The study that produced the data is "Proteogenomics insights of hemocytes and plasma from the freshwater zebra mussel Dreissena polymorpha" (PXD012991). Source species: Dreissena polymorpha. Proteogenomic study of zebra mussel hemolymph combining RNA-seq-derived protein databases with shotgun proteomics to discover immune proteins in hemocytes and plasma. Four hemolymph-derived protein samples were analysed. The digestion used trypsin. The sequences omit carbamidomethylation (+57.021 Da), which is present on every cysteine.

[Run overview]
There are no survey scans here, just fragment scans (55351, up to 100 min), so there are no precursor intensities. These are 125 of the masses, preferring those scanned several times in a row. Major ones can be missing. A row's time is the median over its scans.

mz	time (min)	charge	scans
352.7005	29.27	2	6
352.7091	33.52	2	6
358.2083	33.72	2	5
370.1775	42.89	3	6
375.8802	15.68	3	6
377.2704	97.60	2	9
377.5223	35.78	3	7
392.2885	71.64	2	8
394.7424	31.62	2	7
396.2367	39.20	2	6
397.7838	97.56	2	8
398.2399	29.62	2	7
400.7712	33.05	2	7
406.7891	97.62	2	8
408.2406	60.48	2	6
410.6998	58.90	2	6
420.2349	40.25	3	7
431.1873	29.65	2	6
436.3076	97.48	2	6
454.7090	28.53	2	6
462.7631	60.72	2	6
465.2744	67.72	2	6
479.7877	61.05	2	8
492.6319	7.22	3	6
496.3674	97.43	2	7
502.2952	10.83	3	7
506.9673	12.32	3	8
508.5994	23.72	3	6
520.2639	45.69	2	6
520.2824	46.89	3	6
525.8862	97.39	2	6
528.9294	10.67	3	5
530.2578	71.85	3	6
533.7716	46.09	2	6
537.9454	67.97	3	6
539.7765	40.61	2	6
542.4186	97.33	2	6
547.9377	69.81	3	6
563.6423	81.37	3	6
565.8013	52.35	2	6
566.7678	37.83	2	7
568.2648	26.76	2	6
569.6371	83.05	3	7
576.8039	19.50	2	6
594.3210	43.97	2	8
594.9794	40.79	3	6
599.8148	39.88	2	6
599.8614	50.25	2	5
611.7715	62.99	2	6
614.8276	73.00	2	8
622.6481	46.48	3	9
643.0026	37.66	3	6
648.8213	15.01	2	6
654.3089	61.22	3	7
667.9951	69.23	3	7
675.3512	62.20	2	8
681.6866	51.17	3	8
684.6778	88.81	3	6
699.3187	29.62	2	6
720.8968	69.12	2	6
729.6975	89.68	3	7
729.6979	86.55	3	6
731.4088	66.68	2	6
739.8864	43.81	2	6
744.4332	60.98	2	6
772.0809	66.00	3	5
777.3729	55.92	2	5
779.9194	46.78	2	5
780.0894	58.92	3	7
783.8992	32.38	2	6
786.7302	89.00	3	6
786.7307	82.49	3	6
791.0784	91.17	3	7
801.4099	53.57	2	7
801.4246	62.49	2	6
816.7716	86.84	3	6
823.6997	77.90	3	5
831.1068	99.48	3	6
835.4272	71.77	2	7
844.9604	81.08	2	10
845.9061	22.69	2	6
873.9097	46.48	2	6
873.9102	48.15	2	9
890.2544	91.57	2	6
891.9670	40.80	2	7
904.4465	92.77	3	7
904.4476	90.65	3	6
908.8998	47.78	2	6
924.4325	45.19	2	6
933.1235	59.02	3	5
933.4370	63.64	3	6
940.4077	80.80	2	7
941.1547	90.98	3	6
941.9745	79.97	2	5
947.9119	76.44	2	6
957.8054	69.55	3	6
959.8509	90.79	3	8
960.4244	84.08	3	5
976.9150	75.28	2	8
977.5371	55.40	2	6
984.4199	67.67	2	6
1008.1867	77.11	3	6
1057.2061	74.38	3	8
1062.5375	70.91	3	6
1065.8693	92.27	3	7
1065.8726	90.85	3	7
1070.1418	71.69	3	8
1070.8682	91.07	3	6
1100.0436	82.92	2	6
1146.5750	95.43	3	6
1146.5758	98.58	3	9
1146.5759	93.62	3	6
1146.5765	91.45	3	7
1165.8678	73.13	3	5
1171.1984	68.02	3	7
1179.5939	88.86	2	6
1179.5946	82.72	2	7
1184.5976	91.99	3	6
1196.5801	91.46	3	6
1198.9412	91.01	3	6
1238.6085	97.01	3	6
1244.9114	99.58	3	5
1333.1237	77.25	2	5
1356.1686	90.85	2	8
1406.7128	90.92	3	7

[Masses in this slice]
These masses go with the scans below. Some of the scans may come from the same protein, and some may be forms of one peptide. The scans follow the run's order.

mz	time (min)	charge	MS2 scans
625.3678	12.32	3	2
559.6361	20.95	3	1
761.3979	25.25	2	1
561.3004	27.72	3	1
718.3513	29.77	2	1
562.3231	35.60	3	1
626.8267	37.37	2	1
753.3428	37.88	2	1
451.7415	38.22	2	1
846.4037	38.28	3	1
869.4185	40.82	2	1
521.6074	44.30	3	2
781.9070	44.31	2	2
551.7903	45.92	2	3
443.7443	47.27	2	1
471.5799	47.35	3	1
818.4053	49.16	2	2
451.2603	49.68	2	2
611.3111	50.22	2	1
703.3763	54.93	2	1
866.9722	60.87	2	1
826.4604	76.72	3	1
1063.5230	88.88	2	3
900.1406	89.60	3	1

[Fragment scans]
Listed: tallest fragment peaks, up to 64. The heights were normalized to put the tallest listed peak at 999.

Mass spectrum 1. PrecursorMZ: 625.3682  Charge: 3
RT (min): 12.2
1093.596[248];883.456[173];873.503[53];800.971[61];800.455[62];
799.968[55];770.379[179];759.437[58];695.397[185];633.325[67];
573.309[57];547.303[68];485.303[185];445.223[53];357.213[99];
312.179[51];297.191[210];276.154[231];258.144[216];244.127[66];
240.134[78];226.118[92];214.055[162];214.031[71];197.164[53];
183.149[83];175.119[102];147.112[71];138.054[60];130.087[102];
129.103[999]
Putative IDs:
- KLDKPAKPILHNKDEK, probability 99%
Source protein: Uncharacterized protein (DPMN_088340, A0A9D4QX75)
Fragment annotation: 129.10 (y1-H2O); 1093.60 (y9); 276.15 (y2); 258.14 (y2-H2O); 297.19 (KPA internal); 485.30 (b4); 695.40 (y12++); 770.38 (y6); 883.46 (y7); 130.09 (y1-NH3); 357.21 (b3); 147.11 (y1); 547.30 (y9++); 633.33 (y5); 244.13 (DK internal); 759.44 (y13++); 799.97 (b14++); 873.50 (y15++)

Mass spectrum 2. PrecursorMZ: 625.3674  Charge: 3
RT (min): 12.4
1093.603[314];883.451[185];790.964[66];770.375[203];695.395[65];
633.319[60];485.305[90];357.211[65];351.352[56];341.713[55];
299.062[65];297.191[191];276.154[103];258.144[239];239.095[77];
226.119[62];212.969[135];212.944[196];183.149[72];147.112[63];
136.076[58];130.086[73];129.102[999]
The same precursor as scan 1 and at about the same time. Shared peaks include scan 1's b4, y1, y2, y5, y6, y7, y9 and y12++.
Putative IDs:
- KLDKPAKPILHNKDEK, probability 99%
Source protein: Uncharacterized protein (DPMN_088340, A0A9D4QX75)
Fragment annotation: 129.10 (y1-H2O); 1093.60 (y9); 258.14 (y2-H2O); 770.38 (y6); 297.19 (KPA internal); 883.45 (y7); 276.15 (y2); 485.31 (b4); 130.09 (y1-NH3); 790.96 (b14-H2O++); 357.21 (b3); 695.40 (y12++); 147.11 (y1); 633.32 (y5)

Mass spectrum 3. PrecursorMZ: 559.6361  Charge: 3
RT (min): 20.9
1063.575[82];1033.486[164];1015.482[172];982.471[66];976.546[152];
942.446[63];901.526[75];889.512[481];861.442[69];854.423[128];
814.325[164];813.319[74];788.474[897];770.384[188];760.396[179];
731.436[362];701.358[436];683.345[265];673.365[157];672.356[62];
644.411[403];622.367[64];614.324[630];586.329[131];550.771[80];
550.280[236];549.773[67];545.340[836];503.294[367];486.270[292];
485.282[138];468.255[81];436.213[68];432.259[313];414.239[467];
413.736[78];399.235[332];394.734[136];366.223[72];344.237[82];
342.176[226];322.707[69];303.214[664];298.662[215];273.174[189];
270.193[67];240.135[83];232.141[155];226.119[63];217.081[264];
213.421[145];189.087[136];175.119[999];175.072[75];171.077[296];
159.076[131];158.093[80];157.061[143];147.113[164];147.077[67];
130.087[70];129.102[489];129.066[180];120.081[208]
Putative IDs:
- RLESQSSTGSVLEKR, probability 99%
Source protein: Uncharacterized protein (DPMN_088340, A0A9D4QX75)
Fragment annotation: 175.12 (y1); 788.47 (y7); 545.34 (y4); 303.21 (y2); 614.32 (b5); 889.51 (y8); 701.36 (b6); 644.41 (y5); 731.44 (y6); 399.24 (b3); 432.26 (y3); 171.08 (ST-H2O internal); 486.27 (b4); 683.35 (b6-H2O); 217.08 (ES internal); 342.18 (b6-H2O++); 298.66 (b5-H2O++); 273.17 (y4++); 770.38 (b7-H2O); 1015.48 (b10-H2O); 1033.49 (b10); 673.37 (a6); 976.55 (y9); 157.06 (SS-H2O internal); 394.73 (y7++); 189.09 (ST internal); 586.33 (a5); 159.08 (TG internal); 1063.58 (y10); 468.26 (b4-H2O); 158.09 (y1-NH3); 175.07 (SS internal); 366.22 (y6++); 322.71 (y5++); 436.21 (b8-H2O++); 270.19 (b2); 147.08 (SS-CO internal)

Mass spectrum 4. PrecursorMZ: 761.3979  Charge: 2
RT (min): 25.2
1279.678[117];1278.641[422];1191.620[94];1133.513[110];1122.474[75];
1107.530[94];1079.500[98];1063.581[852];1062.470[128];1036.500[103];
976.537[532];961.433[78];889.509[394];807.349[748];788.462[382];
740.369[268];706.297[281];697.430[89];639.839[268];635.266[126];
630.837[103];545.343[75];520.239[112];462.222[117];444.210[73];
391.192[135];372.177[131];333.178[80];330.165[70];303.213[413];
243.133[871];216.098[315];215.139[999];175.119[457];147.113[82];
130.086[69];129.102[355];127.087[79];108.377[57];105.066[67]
Putative IDs:
- LESQSSTGSVLEKR via the M+1 peak, probability 99%
Source protein: Uncharacterized protein (DPMN_088340, A0A9D4QX75)
Fragment annotation: 215.14 (a2); 243.13 (b2); 1063.58 (y10); 976.54 (y9); 175.12 (y1); 1278.64 (y12); 303.21 (y2); 889.51 (y8); 788.46 (y7); 216.10 (SQ internal); 639.84 (y12++); 630.84 (y12-H2O++); 1191.62 (y11); 545.34 (y4); 330.17 (b3)

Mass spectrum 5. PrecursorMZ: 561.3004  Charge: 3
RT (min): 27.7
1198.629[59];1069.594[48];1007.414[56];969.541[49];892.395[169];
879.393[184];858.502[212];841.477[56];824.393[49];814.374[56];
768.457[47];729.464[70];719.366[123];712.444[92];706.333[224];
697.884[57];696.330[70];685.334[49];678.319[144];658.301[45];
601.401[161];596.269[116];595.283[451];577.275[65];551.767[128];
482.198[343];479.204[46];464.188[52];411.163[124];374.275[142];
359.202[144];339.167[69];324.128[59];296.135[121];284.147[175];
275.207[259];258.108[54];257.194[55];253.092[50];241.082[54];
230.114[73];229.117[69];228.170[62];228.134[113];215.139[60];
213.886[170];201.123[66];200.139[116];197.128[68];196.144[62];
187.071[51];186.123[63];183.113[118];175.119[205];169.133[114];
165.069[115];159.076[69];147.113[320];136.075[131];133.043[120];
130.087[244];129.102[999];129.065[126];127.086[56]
Putative IDs:
- TGHDALTQEQNLVKK, probability 99%
Source protein: Uncharacterized protein (DPMN_088340, A0A9D4QX75)
Fragment annotation: 129.10 (y1-H2O); 595.28 (b6); 482.20 (b5); 147.11 (y1); 275.21 (y2); 130.09 (y1-NH3); 858.50 (y7); 601.40 (y5); 678.32 (b7-H2O); 374.28 (y3); 411.16 (b4); 296.14 (b3); 729.46 (y6); 696.33 (b7); 159.08 (b2); 577.28 (b6-H2O); 324.13 (HDA internal); 841.48 (y7-NH3); 464.19 (b5-H2O); 824.39 (b8); 969.54 (y8-NH3); 1069.59 (y9-H2O)

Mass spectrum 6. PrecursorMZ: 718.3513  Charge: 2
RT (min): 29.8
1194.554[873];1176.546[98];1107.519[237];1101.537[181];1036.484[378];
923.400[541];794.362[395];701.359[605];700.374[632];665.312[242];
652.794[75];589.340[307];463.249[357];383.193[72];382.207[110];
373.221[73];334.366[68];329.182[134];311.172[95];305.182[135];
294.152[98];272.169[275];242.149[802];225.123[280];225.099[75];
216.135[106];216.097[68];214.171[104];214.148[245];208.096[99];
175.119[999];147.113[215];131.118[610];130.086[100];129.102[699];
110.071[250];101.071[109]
Putative IDs:
- LQSALEESDSASAK, probability 99%
Source protein: Uncharacterized protein (DPMN_088340, A0A9D4QX75)
Fragment annotation: 1194.55 (y12); 242.15 (b2); 129.10 (y1-H2O); 923.40 (y9); 794.36 (y8); 1036.48 (y10); 463.25 (y5); 225.12 (b2-NH3); 665.31 (y7); 1107.52 (y11); 147.11 (y1); 305.18 (y3); 329.18 (b3); 382.21 (b4-H2O); 101.07 (immonium Q); 130.09 (y1-NH3); 1176.55 (y12-H2O); 311.17 (b3-H2O); 652.79 (y13-H2O++); 383.19 (b4-NH3); 216.10 (QS internal)

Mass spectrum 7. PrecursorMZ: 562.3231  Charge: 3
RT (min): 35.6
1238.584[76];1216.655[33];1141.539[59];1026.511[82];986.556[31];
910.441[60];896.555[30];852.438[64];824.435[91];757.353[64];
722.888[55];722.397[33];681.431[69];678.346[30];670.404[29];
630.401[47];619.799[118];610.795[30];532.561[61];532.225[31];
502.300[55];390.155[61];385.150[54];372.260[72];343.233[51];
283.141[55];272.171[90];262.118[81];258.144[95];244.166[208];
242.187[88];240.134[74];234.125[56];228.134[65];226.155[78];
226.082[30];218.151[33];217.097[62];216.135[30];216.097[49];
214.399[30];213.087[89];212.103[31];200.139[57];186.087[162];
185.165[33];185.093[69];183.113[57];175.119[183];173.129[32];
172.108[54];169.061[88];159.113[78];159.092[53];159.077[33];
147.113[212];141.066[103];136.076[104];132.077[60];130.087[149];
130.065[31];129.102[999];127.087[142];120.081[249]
Putative IDs:
- LKINTEENLKNLQK, probability 90%
Source protein: Uncharacterized protein (DPMN_088340, A0A9D4QX75)
Fragment annotation: 129.10 (y1-H2O); 147.11 (y1); 130.09 (y1-NH3); 258.14 (y2-NH3); 242.19 (b2); 226.16 (b4-H2O++); 502.30 (y4); 630.40 (y5); 722.40 (y12++); 1216.66 (y10); 986.56 (y8)

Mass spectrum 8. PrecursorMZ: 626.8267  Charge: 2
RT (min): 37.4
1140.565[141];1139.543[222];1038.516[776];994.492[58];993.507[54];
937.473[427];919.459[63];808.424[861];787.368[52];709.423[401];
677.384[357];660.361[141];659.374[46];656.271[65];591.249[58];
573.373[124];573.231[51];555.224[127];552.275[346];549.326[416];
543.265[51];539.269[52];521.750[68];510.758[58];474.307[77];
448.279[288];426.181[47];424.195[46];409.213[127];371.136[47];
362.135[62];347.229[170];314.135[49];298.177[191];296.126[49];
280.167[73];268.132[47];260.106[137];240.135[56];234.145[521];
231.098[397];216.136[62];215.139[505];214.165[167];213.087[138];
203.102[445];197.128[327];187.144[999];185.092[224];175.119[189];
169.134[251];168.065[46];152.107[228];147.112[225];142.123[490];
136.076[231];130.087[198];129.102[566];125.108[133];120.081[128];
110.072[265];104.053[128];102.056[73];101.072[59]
Putative IDs:
- LTTEMQTTISK, probability 99%
Source protein: Uncharacterized protein (DPMN_088340, A0A9D4QX75)
Fragment annotation: 187.14 (a2); 808.42 (y7); 1038.52 (y9); 129.10 (y1-H2O); 234.15 (y2); 215.14 (b2); 203.10 (TT internal); 937.47 (y8); 549.33 (y5); 231.10 (TE internal); 677.38 (y6); 197.13 (b2-H2O); 448.28 (y4); 147.11 (y1); 185.09 (TT-H2O internal); 130.09 (y1-NH3); 298.18 (b3-H2O); 347.23 (y3); 660.36 (y6-NH3); 213.09 (TE-H2O internal); 260.11 (MQ internal); 104.05 (immonium M); 102.06 (immonium E); 919.46 (y8-H2O); 362.14 (TEM internal); 216.14 (y2-H2O); 101.07 (immonium Q); 510.76 (y9-H2O++); 787.37 (b7-H2O); 659.37 (y6-H2O)

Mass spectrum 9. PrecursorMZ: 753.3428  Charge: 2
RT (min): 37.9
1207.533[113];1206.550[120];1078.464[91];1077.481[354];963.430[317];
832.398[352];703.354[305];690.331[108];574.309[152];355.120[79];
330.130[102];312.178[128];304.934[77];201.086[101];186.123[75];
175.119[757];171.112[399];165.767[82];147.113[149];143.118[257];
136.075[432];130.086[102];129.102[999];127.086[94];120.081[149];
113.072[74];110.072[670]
Putative IDs:
- VAEENMEEYVHR, probability 90%
Source protein: Uncharacterized protein (DPMN_088340, A0A9D4QX75)
Fragment annotation: 175.12 (y1); 110.07 (immonium H); 136.08 (immonium Y); 171.11 (b2); 1077.48 (y8); 832.40 (y6); 963.43 (y7); 703.35 (y5); 143.12 (a2); 574.31 (y4); 312.18 (y2); 330.13 (AEE internal); 201.09 (AE internal)

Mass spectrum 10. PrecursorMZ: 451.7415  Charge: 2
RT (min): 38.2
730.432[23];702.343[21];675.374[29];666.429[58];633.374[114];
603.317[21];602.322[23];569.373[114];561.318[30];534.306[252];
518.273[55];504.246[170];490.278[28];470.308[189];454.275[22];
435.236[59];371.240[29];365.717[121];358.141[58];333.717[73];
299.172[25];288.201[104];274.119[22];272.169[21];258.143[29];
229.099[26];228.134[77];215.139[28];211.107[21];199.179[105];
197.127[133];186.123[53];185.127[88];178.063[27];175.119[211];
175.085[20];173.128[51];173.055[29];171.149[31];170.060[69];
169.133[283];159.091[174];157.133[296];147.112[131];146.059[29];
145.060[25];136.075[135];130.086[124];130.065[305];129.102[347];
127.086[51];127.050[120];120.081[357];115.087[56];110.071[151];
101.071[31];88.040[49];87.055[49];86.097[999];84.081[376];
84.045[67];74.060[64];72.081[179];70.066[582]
Putative IDs:
- GDPVVM(ox)LR, probability 99%
Source protein: Uncharacterized protein (DPMN_088340, A0A9D4QX75)
Fragment annotation: 86.10 (immonium L/I); 70.07 (immonium P); 534.31 (y4); 175.12 (y1); 470.31 (y4-CH4SO); 72.08 (immonium V); 365.72 (y6++); 633.37 (y5); 569.37 (y5-CH4SO); 288.20 (y2); 333.72 (y6-CH4SO++); 435.24 (y3); 666.43 (y6-CH4SO); 88.04 (immonium D); 371.24 (y3-CH4SO); 173.06 (b2); 145.06 (a2); 730.43 (y6)

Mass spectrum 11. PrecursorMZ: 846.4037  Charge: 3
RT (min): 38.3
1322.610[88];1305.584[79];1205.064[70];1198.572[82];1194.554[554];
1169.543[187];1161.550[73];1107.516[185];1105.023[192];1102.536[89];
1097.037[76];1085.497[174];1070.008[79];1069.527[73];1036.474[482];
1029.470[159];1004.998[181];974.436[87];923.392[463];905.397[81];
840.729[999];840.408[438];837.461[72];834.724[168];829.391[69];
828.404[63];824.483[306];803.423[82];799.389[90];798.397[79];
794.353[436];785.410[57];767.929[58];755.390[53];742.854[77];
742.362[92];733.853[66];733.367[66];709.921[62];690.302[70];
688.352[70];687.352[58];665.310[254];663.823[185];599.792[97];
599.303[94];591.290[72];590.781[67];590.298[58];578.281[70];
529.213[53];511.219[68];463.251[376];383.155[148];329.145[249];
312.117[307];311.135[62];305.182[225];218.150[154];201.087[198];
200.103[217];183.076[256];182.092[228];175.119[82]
Relative to scan 6, the neutral mass is about 1101.50 Da heavier. Shared peaks include scan 6's y3, y5, y7, y8, y9, y10, y11 and y12.
Putative IDs:
- QAEAESSRDKLQSALEESDSASAK, probability 99%
Source protein: Uncharacterized protein (DPMN_088340, A0A9D4QX75)
Fragment annotation: 840.73 (p-NH3+++); 1194.55 (y12); 1036.47 (y10); 923.39 (y9); 840.41 (p-H2O+++); 794.35 (y8); 463.25 (y5); 312.12 (b3-NH3); 183.08 (b2-NH3); 665.31 (y7); 329.15 (b3); 182.09 (b2-H2O); 305.18 (y3); 200.10 (b2); 201.09 (AE internal); 1105.02 (y21++); 1169.54 (y22++); 1107.52 (y11); 663.82 (b12-NH3++); 1005.00 (y19++); 1085.50 (b10-NH3); 1029.47 (b19-NH3++); 218.15 (y2); 383.16 (b4-NH3); 599.79 (b11-NH3++); 599.30 (b11-H2O++); 742.36 (b14-H2O++); 799.39 (b15-NH3++); 1322.61 (y13); 974.44 (b9); 1198.57 (b11-NH3); 905.40 (y9-H2O); 1305.58 (y13-NH3); 742.85 (b14-NH3++); 1069.53 (y20++); 1205.06 (y23++); 578.28 (y6); 511.22 (b5-H2O); 311.14 (b3-H2O)

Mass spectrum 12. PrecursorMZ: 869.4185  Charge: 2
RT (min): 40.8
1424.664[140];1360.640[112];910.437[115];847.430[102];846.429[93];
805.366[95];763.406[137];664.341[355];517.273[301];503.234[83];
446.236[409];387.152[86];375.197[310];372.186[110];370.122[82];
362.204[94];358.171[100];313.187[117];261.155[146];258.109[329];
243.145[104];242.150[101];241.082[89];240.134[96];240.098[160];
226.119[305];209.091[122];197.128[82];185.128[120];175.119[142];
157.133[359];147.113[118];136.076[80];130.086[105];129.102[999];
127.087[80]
Putative IDs:
- ALQEEQQM(ox)VFAANNK via the M+1 peak, probability 99%
Source protein: Uncharacterized protein (DPMN_088340, A0A9D4QX75)
Fragment annotation: 129.10 (y1-H2O); 446.24 (y4); 157.13 (a2); 664.34 (y6); 258.11 (QE internal); 375.20 (y3); 517.27 (y5); 240.10 (QE-H2O internal); 261.16 (y2); 1424.66 (y12); 763.41 (y7); 185.13 (b2); 147.11 (y1); 313.19 (b3); 910.44 (y8); 1360.64 (y12-CH4SO); 130.09 (y1-NH3); 243.15 (y2-H2O); 242.15 (LQ internal); 358.17 (y3-NH3); 387.15 (QEE internal)

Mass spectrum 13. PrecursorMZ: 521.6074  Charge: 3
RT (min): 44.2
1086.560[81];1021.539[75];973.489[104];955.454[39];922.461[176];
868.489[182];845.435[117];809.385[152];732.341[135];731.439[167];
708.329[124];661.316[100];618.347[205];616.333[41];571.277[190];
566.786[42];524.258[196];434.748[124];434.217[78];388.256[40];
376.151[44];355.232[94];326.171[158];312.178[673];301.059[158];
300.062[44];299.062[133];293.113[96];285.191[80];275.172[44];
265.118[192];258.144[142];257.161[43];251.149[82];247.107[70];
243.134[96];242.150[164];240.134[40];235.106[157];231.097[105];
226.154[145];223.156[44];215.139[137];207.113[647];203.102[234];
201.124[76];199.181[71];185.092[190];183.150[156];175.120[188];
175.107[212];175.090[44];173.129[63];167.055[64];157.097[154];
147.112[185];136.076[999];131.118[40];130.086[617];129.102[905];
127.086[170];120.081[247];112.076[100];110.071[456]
Putative IDs:
- TTEYTVHITELQK, probability 99%
Source protein: Uncharacterized protein (DPMN_088340, A0A9D4QX75)
Fragment annotation: 136.08 (immonium Y); 129.10 (y1-H2O); 130.09 (y1-NH3); 110.07 (immonium H); 203.10 (b2); 175.11 (a2); 618.35 (y5); 185.09 (b2-H2O); 147.11 (y1); 868.49 (y7); 731.44 (y6); 258.14 (y2-NH3); 434.75 (y7++); 275.17 (y2); 257.16 (y2-H2O); 616.33 (y10++); 388.26 (y3)

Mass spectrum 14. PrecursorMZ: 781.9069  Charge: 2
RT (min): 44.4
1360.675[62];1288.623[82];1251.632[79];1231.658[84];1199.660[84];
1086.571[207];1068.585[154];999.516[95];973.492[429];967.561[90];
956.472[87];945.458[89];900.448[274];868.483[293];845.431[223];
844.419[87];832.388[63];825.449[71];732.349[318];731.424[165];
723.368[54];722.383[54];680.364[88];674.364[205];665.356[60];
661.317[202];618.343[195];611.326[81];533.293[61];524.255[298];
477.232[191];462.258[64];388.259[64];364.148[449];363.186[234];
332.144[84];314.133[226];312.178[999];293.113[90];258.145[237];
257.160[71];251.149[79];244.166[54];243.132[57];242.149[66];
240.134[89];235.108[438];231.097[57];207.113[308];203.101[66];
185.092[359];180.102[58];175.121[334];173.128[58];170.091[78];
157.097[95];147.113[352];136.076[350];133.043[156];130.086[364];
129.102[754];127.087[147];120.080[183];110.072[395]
The same neutral mass as scan 13, at another charge and at about the same time. The peaks in common include that scan's b2, y1, y3, y5, y6 and y7.
Putative IDs:
- TTEYTVHITELQK, probability 99%
Source protein: Uncharacterized protein (DPMN_088340, A0A9D4QX75)
Fragment annotation: 129.10 (y1-H2O); 110.07 (immonium H); 130.09 (y1-NH3); 185.09 (b2-H2O); 147.11 (y1); 136.08 (immonium Y); 868.48 (y7); 258.15 (y2-NH3); 314.13 (b3-H2O); 618.34 (y5); 731.42 (y6); 1068.59 (y9); 967.56 (y8); 945.46 (b8); 332.14 (b3); 1231.66 (y10); 1288.62 (b11); 257.16 (y2-H2O); 203.10 (b2); 388.26 (y3); 832.39 (b7); 722.38 (y12-H2O++)

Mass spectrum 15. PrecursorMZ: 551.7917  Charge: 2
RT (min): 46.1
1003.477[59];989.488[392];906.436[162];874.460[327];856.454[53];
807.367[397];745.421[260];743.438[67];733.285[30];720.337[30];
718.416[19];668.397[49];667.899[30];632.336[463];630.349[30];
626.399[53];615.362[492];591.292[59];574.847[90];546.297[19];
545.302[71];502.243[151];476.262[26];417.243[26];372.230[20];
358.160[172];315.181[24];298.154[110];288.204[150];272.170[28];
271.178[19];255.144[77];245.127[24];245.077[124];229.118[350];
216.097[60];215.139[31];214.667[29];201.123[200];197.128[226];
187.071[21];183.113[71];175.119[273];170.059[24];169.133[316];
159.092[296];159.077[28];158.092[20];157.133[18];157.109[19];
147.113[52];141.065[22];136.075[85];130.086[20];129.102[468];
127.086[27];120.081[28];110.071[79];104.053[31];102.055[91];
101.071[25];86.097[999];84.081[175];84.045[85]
Putative IDs:
- IDELSQELR, probability 99%
Source protein: Uncharacterized protein (DPMN_088340, A0A9D4QX75)
Fragment annotation: 86.10 (immonium L/I); 632.34 (y5); 989.49 (y8); 229.12 (b2); 874.46 (y7); 175.12 (y1); 745.42 (y6); 201.12 (a2); 358.16 (b3); 288.20 (y2); 245.08 (DE internal); 102.06 (immonium E); 84.05 (immonium E-H2O); 545.30 (y4); 216.10 (SQ internal); 856.45 (y7-H2O); 417.24 (y3); 101.07 (immonium Q); 158.09 (y1-NH3); 271.18 (y2-NH3); 157.11 (y1-H2O)

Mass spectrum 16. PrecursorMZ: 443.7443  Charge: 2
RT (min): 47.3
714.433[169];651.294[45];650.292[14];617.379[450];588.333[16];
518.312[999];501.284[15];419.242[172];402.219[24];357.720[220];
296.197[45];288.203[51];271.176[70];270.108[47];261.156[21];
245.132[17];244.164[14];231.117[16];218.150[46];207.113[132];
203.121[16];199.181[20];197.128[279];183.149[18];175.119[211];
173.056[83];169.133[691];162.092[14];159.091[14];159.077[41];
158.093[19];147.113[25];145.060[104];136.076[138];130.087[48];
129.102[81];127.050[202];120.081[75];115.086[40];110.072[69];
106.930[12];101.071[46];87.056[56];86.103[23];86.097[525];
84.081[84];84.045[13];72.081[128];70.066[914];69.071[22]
Compared with scan 10, this peptide measures about 15.99 Da lighter. The peaks in common include scan 10's b2, y1 and y2. Moved by the same mass, divided by the ion's charge: that scan's y3 to 419.24, y4 to 518.31, y5 to 617.38, y6 to 714.43, y6++ to 357.72.
Putative IDs:
- GDPVVMLR, probability 99%
Source protein: Uncharacterized protein (DPMN_088340, A0A9D4QX75)
Fragment annotation: 518.31 (y4); 70.07 (immonium P); 169.13 (PV-CO internal); 86.10 (immonium L/I); 617.38 (y5); 197.13 (PV internal); 357.72 (y6++); 175.12 (y1); 419.24 (y3); 714.43 (y6); 72.08 (immonium V); 145.06 (a2); 173.06 (b2); 271.18 (y2-NH3); 288.20 (y2); 270.11 (b3); 296.20 (PVV internal); 402.22 (y3-NH3); 158.09 (y1-NH3); 245.13 (ML internal); 203.12 (VM-CO internal); 231.12 (VM internal); 501.28 (y4-NH3)

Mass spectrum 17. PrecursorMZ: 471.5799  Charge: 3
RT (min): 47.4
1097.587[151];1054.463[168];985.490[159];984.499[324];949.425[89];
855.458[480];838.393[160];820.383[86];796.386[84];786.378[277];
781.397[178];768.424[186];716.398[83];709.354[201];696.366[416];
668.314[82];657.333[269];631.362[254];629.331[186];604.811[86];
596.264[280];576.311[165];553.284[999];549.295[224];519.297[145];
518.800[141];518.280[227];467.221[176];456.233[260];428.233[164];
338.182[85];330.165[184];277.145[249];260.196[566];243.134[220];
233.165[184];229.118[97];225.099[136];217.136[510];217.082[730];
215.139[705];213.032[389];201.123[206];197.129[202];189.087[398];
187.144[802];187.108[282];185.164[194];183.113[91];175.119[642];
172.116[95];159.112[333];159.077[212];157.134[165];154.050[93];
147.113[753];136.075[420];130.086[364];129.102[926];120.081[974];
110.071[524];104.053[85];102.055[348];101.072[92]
Putative IDs:
- VSELESHIEELK, probability 99%
Source protein: Uncharacterized protein (DPMN_088340, A0A9D4QX75)
Fragment annotation: 129.10 (y1-H2O); 147.11 (y1); 260.20 (y2); 110.07 (immonium H); 855.46 (y7); 130.09 (y1-NH3); 102.06 (immonium E); 159.11 (a2); 984.50 (y8); 187.11 (b2); 657.33 (y11++); 631.36 (y5); 518.28 (y4); 549.30 (y9++); 768.42 (y6); 330.17 (SEL internal); 428.23 (y7++); 1097.59 (y9); 604.81 (y10-H2O++); 338.18 (SHI internal)

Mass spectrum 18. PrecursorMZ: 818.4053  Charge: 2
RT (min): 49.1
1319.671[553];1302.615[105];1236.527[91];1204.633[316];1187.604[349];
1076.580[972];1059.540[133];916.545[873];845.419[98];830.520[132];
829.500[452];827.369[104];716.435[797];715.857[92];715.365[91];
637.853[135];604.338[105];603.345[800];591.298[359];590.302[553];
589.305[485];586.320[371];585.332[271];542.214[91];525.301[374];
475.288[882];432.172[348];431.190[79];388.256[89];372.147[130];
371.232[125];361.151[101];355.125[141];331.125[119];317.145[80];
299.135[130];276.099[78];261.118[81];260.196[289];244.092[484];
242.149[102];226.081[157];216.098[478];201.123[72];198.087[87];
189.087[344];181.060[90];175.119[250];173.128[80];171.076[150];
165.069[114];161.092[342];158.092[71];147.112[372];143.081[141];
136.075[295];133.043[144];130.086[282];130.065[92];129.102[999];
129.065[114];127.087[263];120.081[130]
Putative IDs:
- TSQDQCSLLQSQLK, probability 99%
Source protein: Uncharacterized protein (DPMN_088340, A0A9D4QX75)
Fragment annotation: 129.10 (y1-H2O); 1076.58 (y9); 475.29 (y4); 916.55 (y8); 603.35 (y5); 716.44 (y6); 1319.67 (y11); 244.09 (QD internal); 216.10 (SQ internal); 147.11 (y1); 586.32 (y5-NH3); 1187.60 (y10-NH3); 432.17 (b4); 189.09 (b2); 161.09 (a2); 1204.63 (y10); 260.20 (y2); 130.09 (y1-NH3); 585.33 (y5-H2O); 171.08 (b2-H2O); 133.04 (immonium C(cam)); 1059.54 (y9-NH3); 299.14 (b3-H2O); 371.23 (y3-NH3); 331.13 (SQD internal); 242.15 (LQ internal); 361.15 (CSL internal); 715.86 (y12-NH3++); 715.37 (y12-H2O++); 388.26 (y3); 198.09 (SQ-H2O internal); 317.15 (b3); 173.13 (SL-CO internal); 201.12 (SL internal)

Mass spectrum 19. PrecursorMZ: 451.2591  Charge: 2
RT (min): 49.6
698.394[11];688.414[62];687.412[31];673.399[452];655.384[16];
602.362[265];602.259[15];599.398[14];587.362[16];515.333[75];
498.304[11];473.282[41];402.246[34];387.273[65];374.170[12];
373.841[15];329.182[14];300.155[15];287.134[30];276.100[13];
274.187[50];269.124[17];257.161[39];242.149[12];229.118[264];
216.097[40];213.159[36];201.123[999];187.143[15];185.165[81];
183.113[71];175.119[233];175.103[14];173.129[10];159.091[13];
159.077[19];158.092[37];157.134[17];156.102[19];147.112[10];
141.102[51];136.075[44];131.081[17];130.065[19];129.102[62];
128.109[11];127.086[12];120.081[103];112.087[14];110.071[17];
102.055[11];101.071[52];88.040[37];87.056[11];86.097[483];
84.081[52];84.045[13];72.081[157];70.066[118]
Putative IDs:
- DLASQIVR, probability 99%
Source protein: Uncharacterized protein (DPMN_088340, A0A9D4QX75)
Fragment annotation: 201.12 (a2); 86.10 (immonium L/I); 673.40 (y6); 602.36 (y5); 229.12 (b2); 175.12 (y1); 72.08 (immonium V); 185.17 (IV-CO internal); 515.33 (y4); 387.27 (y3); 101.07 (immonium Q); 274.19 (y2); 216.10 (SQ internal); 257.16 (y2-NH3); 88.04 (a1); 158.09 (y1-NH3); 213.16 (IV internal); 287.13 (ASQ internal); 159.08 (AS internal); 131.08 (AS-CO internal); 269.12 (ASQ-H2O internal); 655.38 (y6-H2O); 300.16 (b3); 329.18 (SQI internal); 112.09 (immonium R-NH3); 84.05 (immonium Q-NH3); 242.15 (QI internal); 498.30 (y4-NH3)

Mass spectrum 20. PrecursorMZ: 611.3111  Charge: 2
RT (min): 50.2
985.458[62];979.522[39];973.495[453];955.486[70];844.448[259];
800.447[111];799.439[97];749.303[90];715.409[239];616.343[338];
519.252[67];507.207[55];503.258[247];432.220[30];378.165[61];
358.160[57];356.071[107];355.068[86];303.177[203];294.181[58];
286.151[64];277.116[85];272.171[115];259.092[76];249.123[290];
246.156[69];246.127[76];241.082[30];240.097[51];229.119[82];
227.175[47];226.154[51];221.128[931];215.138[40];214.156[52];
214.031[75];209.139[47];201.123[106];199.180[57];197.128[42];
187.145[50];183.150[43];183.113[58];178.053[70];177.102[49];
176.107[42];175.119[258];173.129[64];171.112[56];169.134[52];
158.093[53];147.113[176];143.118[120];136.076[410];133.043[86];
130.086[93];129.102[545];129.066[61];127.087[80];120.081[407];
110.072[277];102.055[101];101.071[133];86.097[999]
Putative IDs:
- TFEEVIAEQR, probability 99%
Source protein: Uncharacterized protein (DPMN_088340, A0A9D4QX75)
Fragment annotation: 86.10 (immonium L/I); 221.13 (a2); 973.50 (y8); 120.08 (immonium F); 616.34 (y5); 249.12 (b2); 844.45 (y7); 175.12 (y1); 503.26 (y4); 715.41 (y6); 303.18 (y2); 101.07 (immonium Q); 201.12 (EV-CO internal); 102.06 (immonium E); 277.12 (FE internal); 229.12 (EV internal); 259.09 (EE internal); 955.49 (y8-H2O); 286.15 (y2-NH3); 378.17 (b3); 358.16 (EEV internal); 507.21 (b4); 158.09 (y1-NH3); 241.08 (EE-H2O internal); 432.22 (y3)

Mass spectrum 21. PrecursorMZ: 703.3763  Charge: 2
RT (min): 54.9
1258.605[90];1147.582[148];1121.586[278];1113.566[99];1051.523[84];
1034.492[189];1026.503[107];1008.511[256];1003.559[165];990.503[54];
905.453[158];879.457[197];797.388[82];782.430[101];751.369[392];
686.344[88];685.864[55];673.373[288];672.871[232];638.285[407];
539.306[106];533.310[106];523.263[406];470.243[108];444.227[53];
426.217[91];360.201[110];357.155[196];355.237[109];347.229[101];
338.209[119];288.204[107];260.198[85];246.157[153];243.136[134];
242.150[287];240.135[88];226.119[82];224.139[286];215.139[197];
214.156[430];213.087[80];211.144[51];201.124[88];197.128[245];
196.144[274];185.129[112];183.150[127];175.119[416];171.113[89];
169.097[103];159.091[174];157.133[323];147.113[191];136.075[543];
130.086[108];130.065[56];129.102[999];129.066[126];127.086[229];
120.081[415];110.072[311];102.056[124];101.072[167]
Putative IDs:
- QLIEK(carb)IDYQGR, probability 80%
Source protein: Uncharacterized protein (DPMN_088340, A0A9D4QX75), if the peptide is right
Fragment annotation: 136.08 (immonium Y); 214.16 (a2); 175.12 (y1); 638.29 (y5); 523.26 (y4); 751.37 (y6); 242.15 (b2); 224.14 (b2-H2O); 1034.49 (y8-NH3); 101.07 (a1); 905.45 (y7-NH3); 1147.58 (y9-NH3); 102.06 (immonium E); 338.21 (b3-NH3); 360.20 (y3); 355.24 (b3); 1051.52 (y8)

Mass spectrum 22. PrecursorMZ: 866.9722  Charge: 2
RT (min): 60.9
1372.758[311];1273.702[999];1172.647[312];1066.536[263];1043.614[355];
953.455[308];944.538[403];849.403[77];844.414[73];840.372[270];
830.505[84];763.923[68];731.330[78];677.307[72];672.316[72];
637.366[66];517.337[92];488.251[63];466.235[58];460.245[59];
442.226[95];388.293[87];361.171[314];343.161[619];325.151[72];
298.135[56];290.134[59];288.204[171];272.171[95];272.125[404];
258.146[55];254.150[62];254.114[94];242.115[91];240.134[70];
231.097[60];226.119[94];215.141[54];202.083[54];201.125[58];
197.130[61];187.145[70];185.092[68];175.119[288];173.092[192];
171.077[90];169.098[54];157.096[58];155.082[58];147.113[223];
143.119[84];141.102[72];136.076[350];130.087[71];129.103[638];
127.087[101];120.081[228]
Putative IDs:
- TSTAVTEVNAELEKLK, probability 99%
Source protein: Uncharacterized protein (DPMN_088340, A0A9D4QX75)
Fragment annotation: 1273.70 (y11); 129.10 (y1-H2O); 343.16 (b4-H2O); 272.13 (b3-H2O); 944.54 (y8); 1043.61 (y9); 361.17 (b4); 1172.65 (y10); 1372.76 (y12); 147.11 (y1); 173.09 (TA internal); 442.23 (b5-H2O); 517.34 (y4); 171.08 (b2-H2O); 388.29 (y3); 830.51 (y7); 672.32 (b7-H2O); 130.09 (y1-NH3); 240.13 (EK-H2O internal); 763.92 (y14-H2O++); 637.37 (y11++); 231.10 (TE internal); 460.25 (b5); 290.13 (b3); 155.08 (TA-H2O internal); 201.13 (VT internal); 258.15 (EK internal)
Probably mixed in: YSNSDVIIYVGCGER (2+), giving 175.12 (y1); 677.31 (y6); 840.37 (y7); 953.46 (y8); 1066.54 (y9)

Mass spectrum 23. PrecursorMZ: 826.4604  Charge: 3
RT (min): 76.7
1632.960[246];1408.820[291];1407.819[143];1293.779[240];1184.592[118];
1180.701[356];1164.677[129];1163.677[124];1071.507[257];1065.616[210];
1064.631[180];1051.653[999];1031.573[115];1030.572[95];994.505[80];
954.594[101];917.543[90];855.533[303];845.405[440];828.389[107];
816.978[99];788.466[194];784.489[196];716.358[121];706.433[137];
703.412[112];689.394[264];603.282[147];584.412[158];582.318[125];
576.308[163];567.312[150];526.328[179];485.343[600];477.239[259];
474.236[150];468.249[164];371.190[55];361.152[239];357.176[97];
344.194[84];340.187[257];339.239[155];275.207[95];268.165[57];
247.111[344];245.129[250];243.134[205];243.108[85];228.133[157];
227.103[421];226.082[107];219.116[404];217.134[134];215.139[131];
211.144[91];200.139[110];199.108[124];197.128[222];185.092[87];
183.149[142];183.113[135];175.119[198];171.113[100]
Putative IDs:
- M(ox)VNIELEPEIIEPVAAEVPLKK, probability 99%
Source protein: Uncharacterized protein (DPMN_088340, A0A9D4QX75)
Fragment annotation: 1051.65 (y10); 485.34 (y4); 845.41 (b7); 227.10 (EP internal); 219.12 (a2); 1180.70 (y11); 247.11 (b2); 855.53 (y8); 340.19 (LEP internal); 1071.51 (b9); 1632.96 (y15); 1293.78 (y12); 361.15 (b3); 197.13 (PV internal); 243.13 (IE internal); 784.49 (y7); 526.33 (y10++); 584.41 (y5); 228.13 (NI internal); 339.24 (PLK internal); 474.24 (b4); 567.31 (PVAAEV internal); 603.28 (b5); 183.15 (PL-CO internal); 183.11 (b2-CH4SO); 215.14 (IE-CO internal); 1164.68 (y11-NH3 13C); 199.11 (EP-CO internal); 1163.68 (y11-NH3); 716.36 (b6); 1184.59 (b10); 200.14 (NI-CO internal); 828.39 (b7-NH3); 954.59 (y9); 171.11 (VA internal); 816.98 (y15++); 357.18 (NIE internal); 275.21 (y2); 211.14 (PL internal); 268.17 (PVA internal); 371.19 (VAAE internal)
Probably mixed in: VM(ox)EDGDLKIGEIQEIVLVGGSTR (3+), giving 175.12 (y1); 477.24 (y5); 576.31 (y6); 689.39 (y7); 788.47 (y8)

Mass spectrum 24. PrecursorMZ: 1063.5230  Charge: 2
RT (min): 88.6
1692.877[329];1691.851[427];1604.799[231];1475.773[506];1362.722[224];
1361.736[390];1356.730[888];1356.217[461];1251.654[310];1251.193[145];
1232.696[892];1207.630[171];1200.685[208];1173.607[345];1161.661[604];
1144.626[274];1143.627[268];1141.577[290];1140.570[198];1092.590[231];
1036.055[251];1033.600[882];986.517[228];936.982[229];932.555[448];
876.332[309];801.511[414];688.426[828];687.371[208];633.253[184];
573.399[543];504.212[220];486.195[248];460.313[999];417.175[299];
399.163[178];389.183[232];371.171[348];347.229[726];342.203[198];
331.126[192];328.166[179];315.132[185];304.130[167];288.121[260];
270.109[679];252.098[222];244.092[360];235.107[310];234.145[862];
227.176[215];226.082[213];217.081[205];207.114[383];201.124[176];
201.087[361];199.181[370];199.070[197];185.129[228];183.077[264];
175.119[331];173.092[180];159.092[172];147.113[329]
Putative IDs:
- EASFSENEAQTMIDILLSK, probability 99%
Source protein: Uncharacterized protein (DPMN_088340, A0A9D4QX75)
Fragment annotation: 460.31 (y4); 1232.70 (y11); 1033.60 (y9); 234.15 (y2); 688.43 (y6); 347.23 (y3); 270.11 (b3-H2O); 1161.66 (y10); 573.40 (y5); 1475.77 (y13); 932.56 (y8); 1691.85 (y15); 801.51 (y7); 1361.74 (y12); 207.11 (SF-CO internal); 199.18 (IL-CO internal); 201.09 (b2); 244.09 (EN internal); 147.11 (y1); 235.11 (SF internal); 876.33 (b8-H2O); 417.18 (b4-H2O); 1144.63 (y10-NH3); 183.08 (b2-H2O); 288.12 (b3); 504.21 (b5-H2O); 227.18 (IL internal); 226.08 (EN-H2O internal); 217.08 (SE internal); 342.20 (IDI internal); 199.07 (SE-H2O internal); 331.13 (SEN internal); 315.13 (NEA internal); 633.25 (b6-H2O); 173.09 (a2); 201.12 (LS internal)

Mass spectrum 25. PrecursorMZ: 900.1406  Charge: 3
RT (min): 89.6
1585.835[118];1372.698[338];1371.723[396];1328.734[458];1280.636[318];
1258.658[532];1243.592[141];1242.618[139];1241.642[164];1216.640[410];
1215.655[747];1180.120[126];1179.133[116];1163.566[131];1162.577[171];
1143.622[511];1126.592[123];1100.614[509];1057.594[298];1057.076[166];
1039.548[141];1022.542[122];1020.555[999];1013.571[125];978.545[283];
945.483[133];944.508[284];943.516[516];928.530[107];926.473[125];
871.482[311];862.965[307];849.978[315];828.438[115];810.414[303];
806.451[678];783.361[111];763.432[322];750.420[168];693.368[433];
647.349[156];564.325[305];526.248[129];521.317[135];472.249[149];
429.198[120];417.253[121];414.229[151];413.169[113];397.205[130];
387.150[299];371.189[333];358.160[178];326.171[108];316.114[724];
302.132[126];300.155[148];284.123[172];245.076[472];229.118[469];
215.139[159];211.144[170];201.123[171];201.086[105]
Putative IDs: no reliable match

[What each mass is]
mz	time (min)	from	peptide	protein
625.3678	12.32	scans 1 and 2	KLDKPAKPILHNKDEK	Uncharacterized protein (A0A9D4QX75)
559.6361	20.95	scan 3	RLESQSSTGSVLEKR	Uncharacterized protein (A0A9D4QX75)
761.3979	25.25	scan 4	LESQSSTGSVLEKR via the M+1 peak	Uncharacterized protein (A0A9D4QX75)
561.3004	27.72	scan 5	TGHDALTQEQNLVKK	Uncharacterized protein (A0A9D4QX75)
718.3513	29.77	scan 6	LQSALEESDSASAK	Uncharacterized protein (A0A9D4QX75)
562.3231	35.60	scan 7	LKINTEENLKNLQK	Uncharacterized protein (A0A9D4QX75)
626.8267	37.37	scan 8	LTTEMQTTISK	Uncharacterized protein (A0A9D4QX75)
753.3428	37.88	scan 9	VAEENMEEYVHR	Uncharacterized protein (A0A9D4QX75)
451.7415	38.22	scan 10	GDPVVM(ox)LR	Uncharacterized protein (A0A9D4QX75)
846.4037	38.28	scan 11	QAEAESSRDKLQSALEESDSASAK	Uncharacterized protein (A0A9D4QX75)
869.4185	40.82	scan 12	ALQEEQQM(ox)VFAANNK via the M+1 peak	Uncharacterized protein (A0A9D4QX75)
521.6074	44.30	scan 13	TTEYTVHITELQK	Uncharacterized protein (A0A9D4QX75)
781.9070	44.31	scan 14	TTEYTVHITELQK	Uncharacterized protein (A0A9D4QX75)
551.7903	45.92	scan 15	IDELSQELR	Uncharacterized protein (A0A9D4QX75)
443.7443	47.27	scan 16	GDPVVMLR	Uncharacterized protein (A0A9D4QX75)
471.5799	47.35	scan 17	VSELESHIEELK	Uncharacterized protein (A0A9D4QX75)
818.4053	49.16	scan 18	TSQDQCSLLQSQLK	Uncharacterized protein (A0A9D4QX75)
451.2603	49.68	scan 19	DLASQIVR	Uncharacterized protein (A0A9D4QX75)
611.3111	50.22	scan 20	TFEEVIAEQR	Uncharacterized protein (A0A9D4QX75)
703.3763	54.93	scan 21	QLIEK(carb)IDYQGR (uncertain)	Uncharacterized protein (A0A9D4QX75), if the peptide is right
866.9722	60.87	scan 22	TSTAVTEVNAELEKLK	Uncharacterized protein (A0A9D4QX75)
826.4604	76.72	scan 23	M(ox)VNIELEPEIIEPVAAEVPLKK	Uncharacterized protein (A0A9D4QX75)
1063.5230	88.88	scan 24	EASFSENEAQTMIDILLSK	Uncharacterized protein (A0A9D4QX75)
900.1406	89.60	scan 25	no label	-

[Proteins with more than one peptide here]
- Scans 1, 2, 3, 4, 5, 6, 7, 8, 9, 10, 11, 12, 13, 14, 15, 16, 17, 18, 19, 20, 22, 23 and 24: 20 peptides of Uncharacterized protein (DPMN_088340, A0A9D4QX75). These scans cover residues 5-14, 72-93, 96-111, 115-126, 194-212, 230-237, 246-260, 402-425, 486-499, 576-586, 703-714, 717-740, 817-830, 836-864, 876-883 and 890-904 of its 955 residues. Scan 21 may belong here too.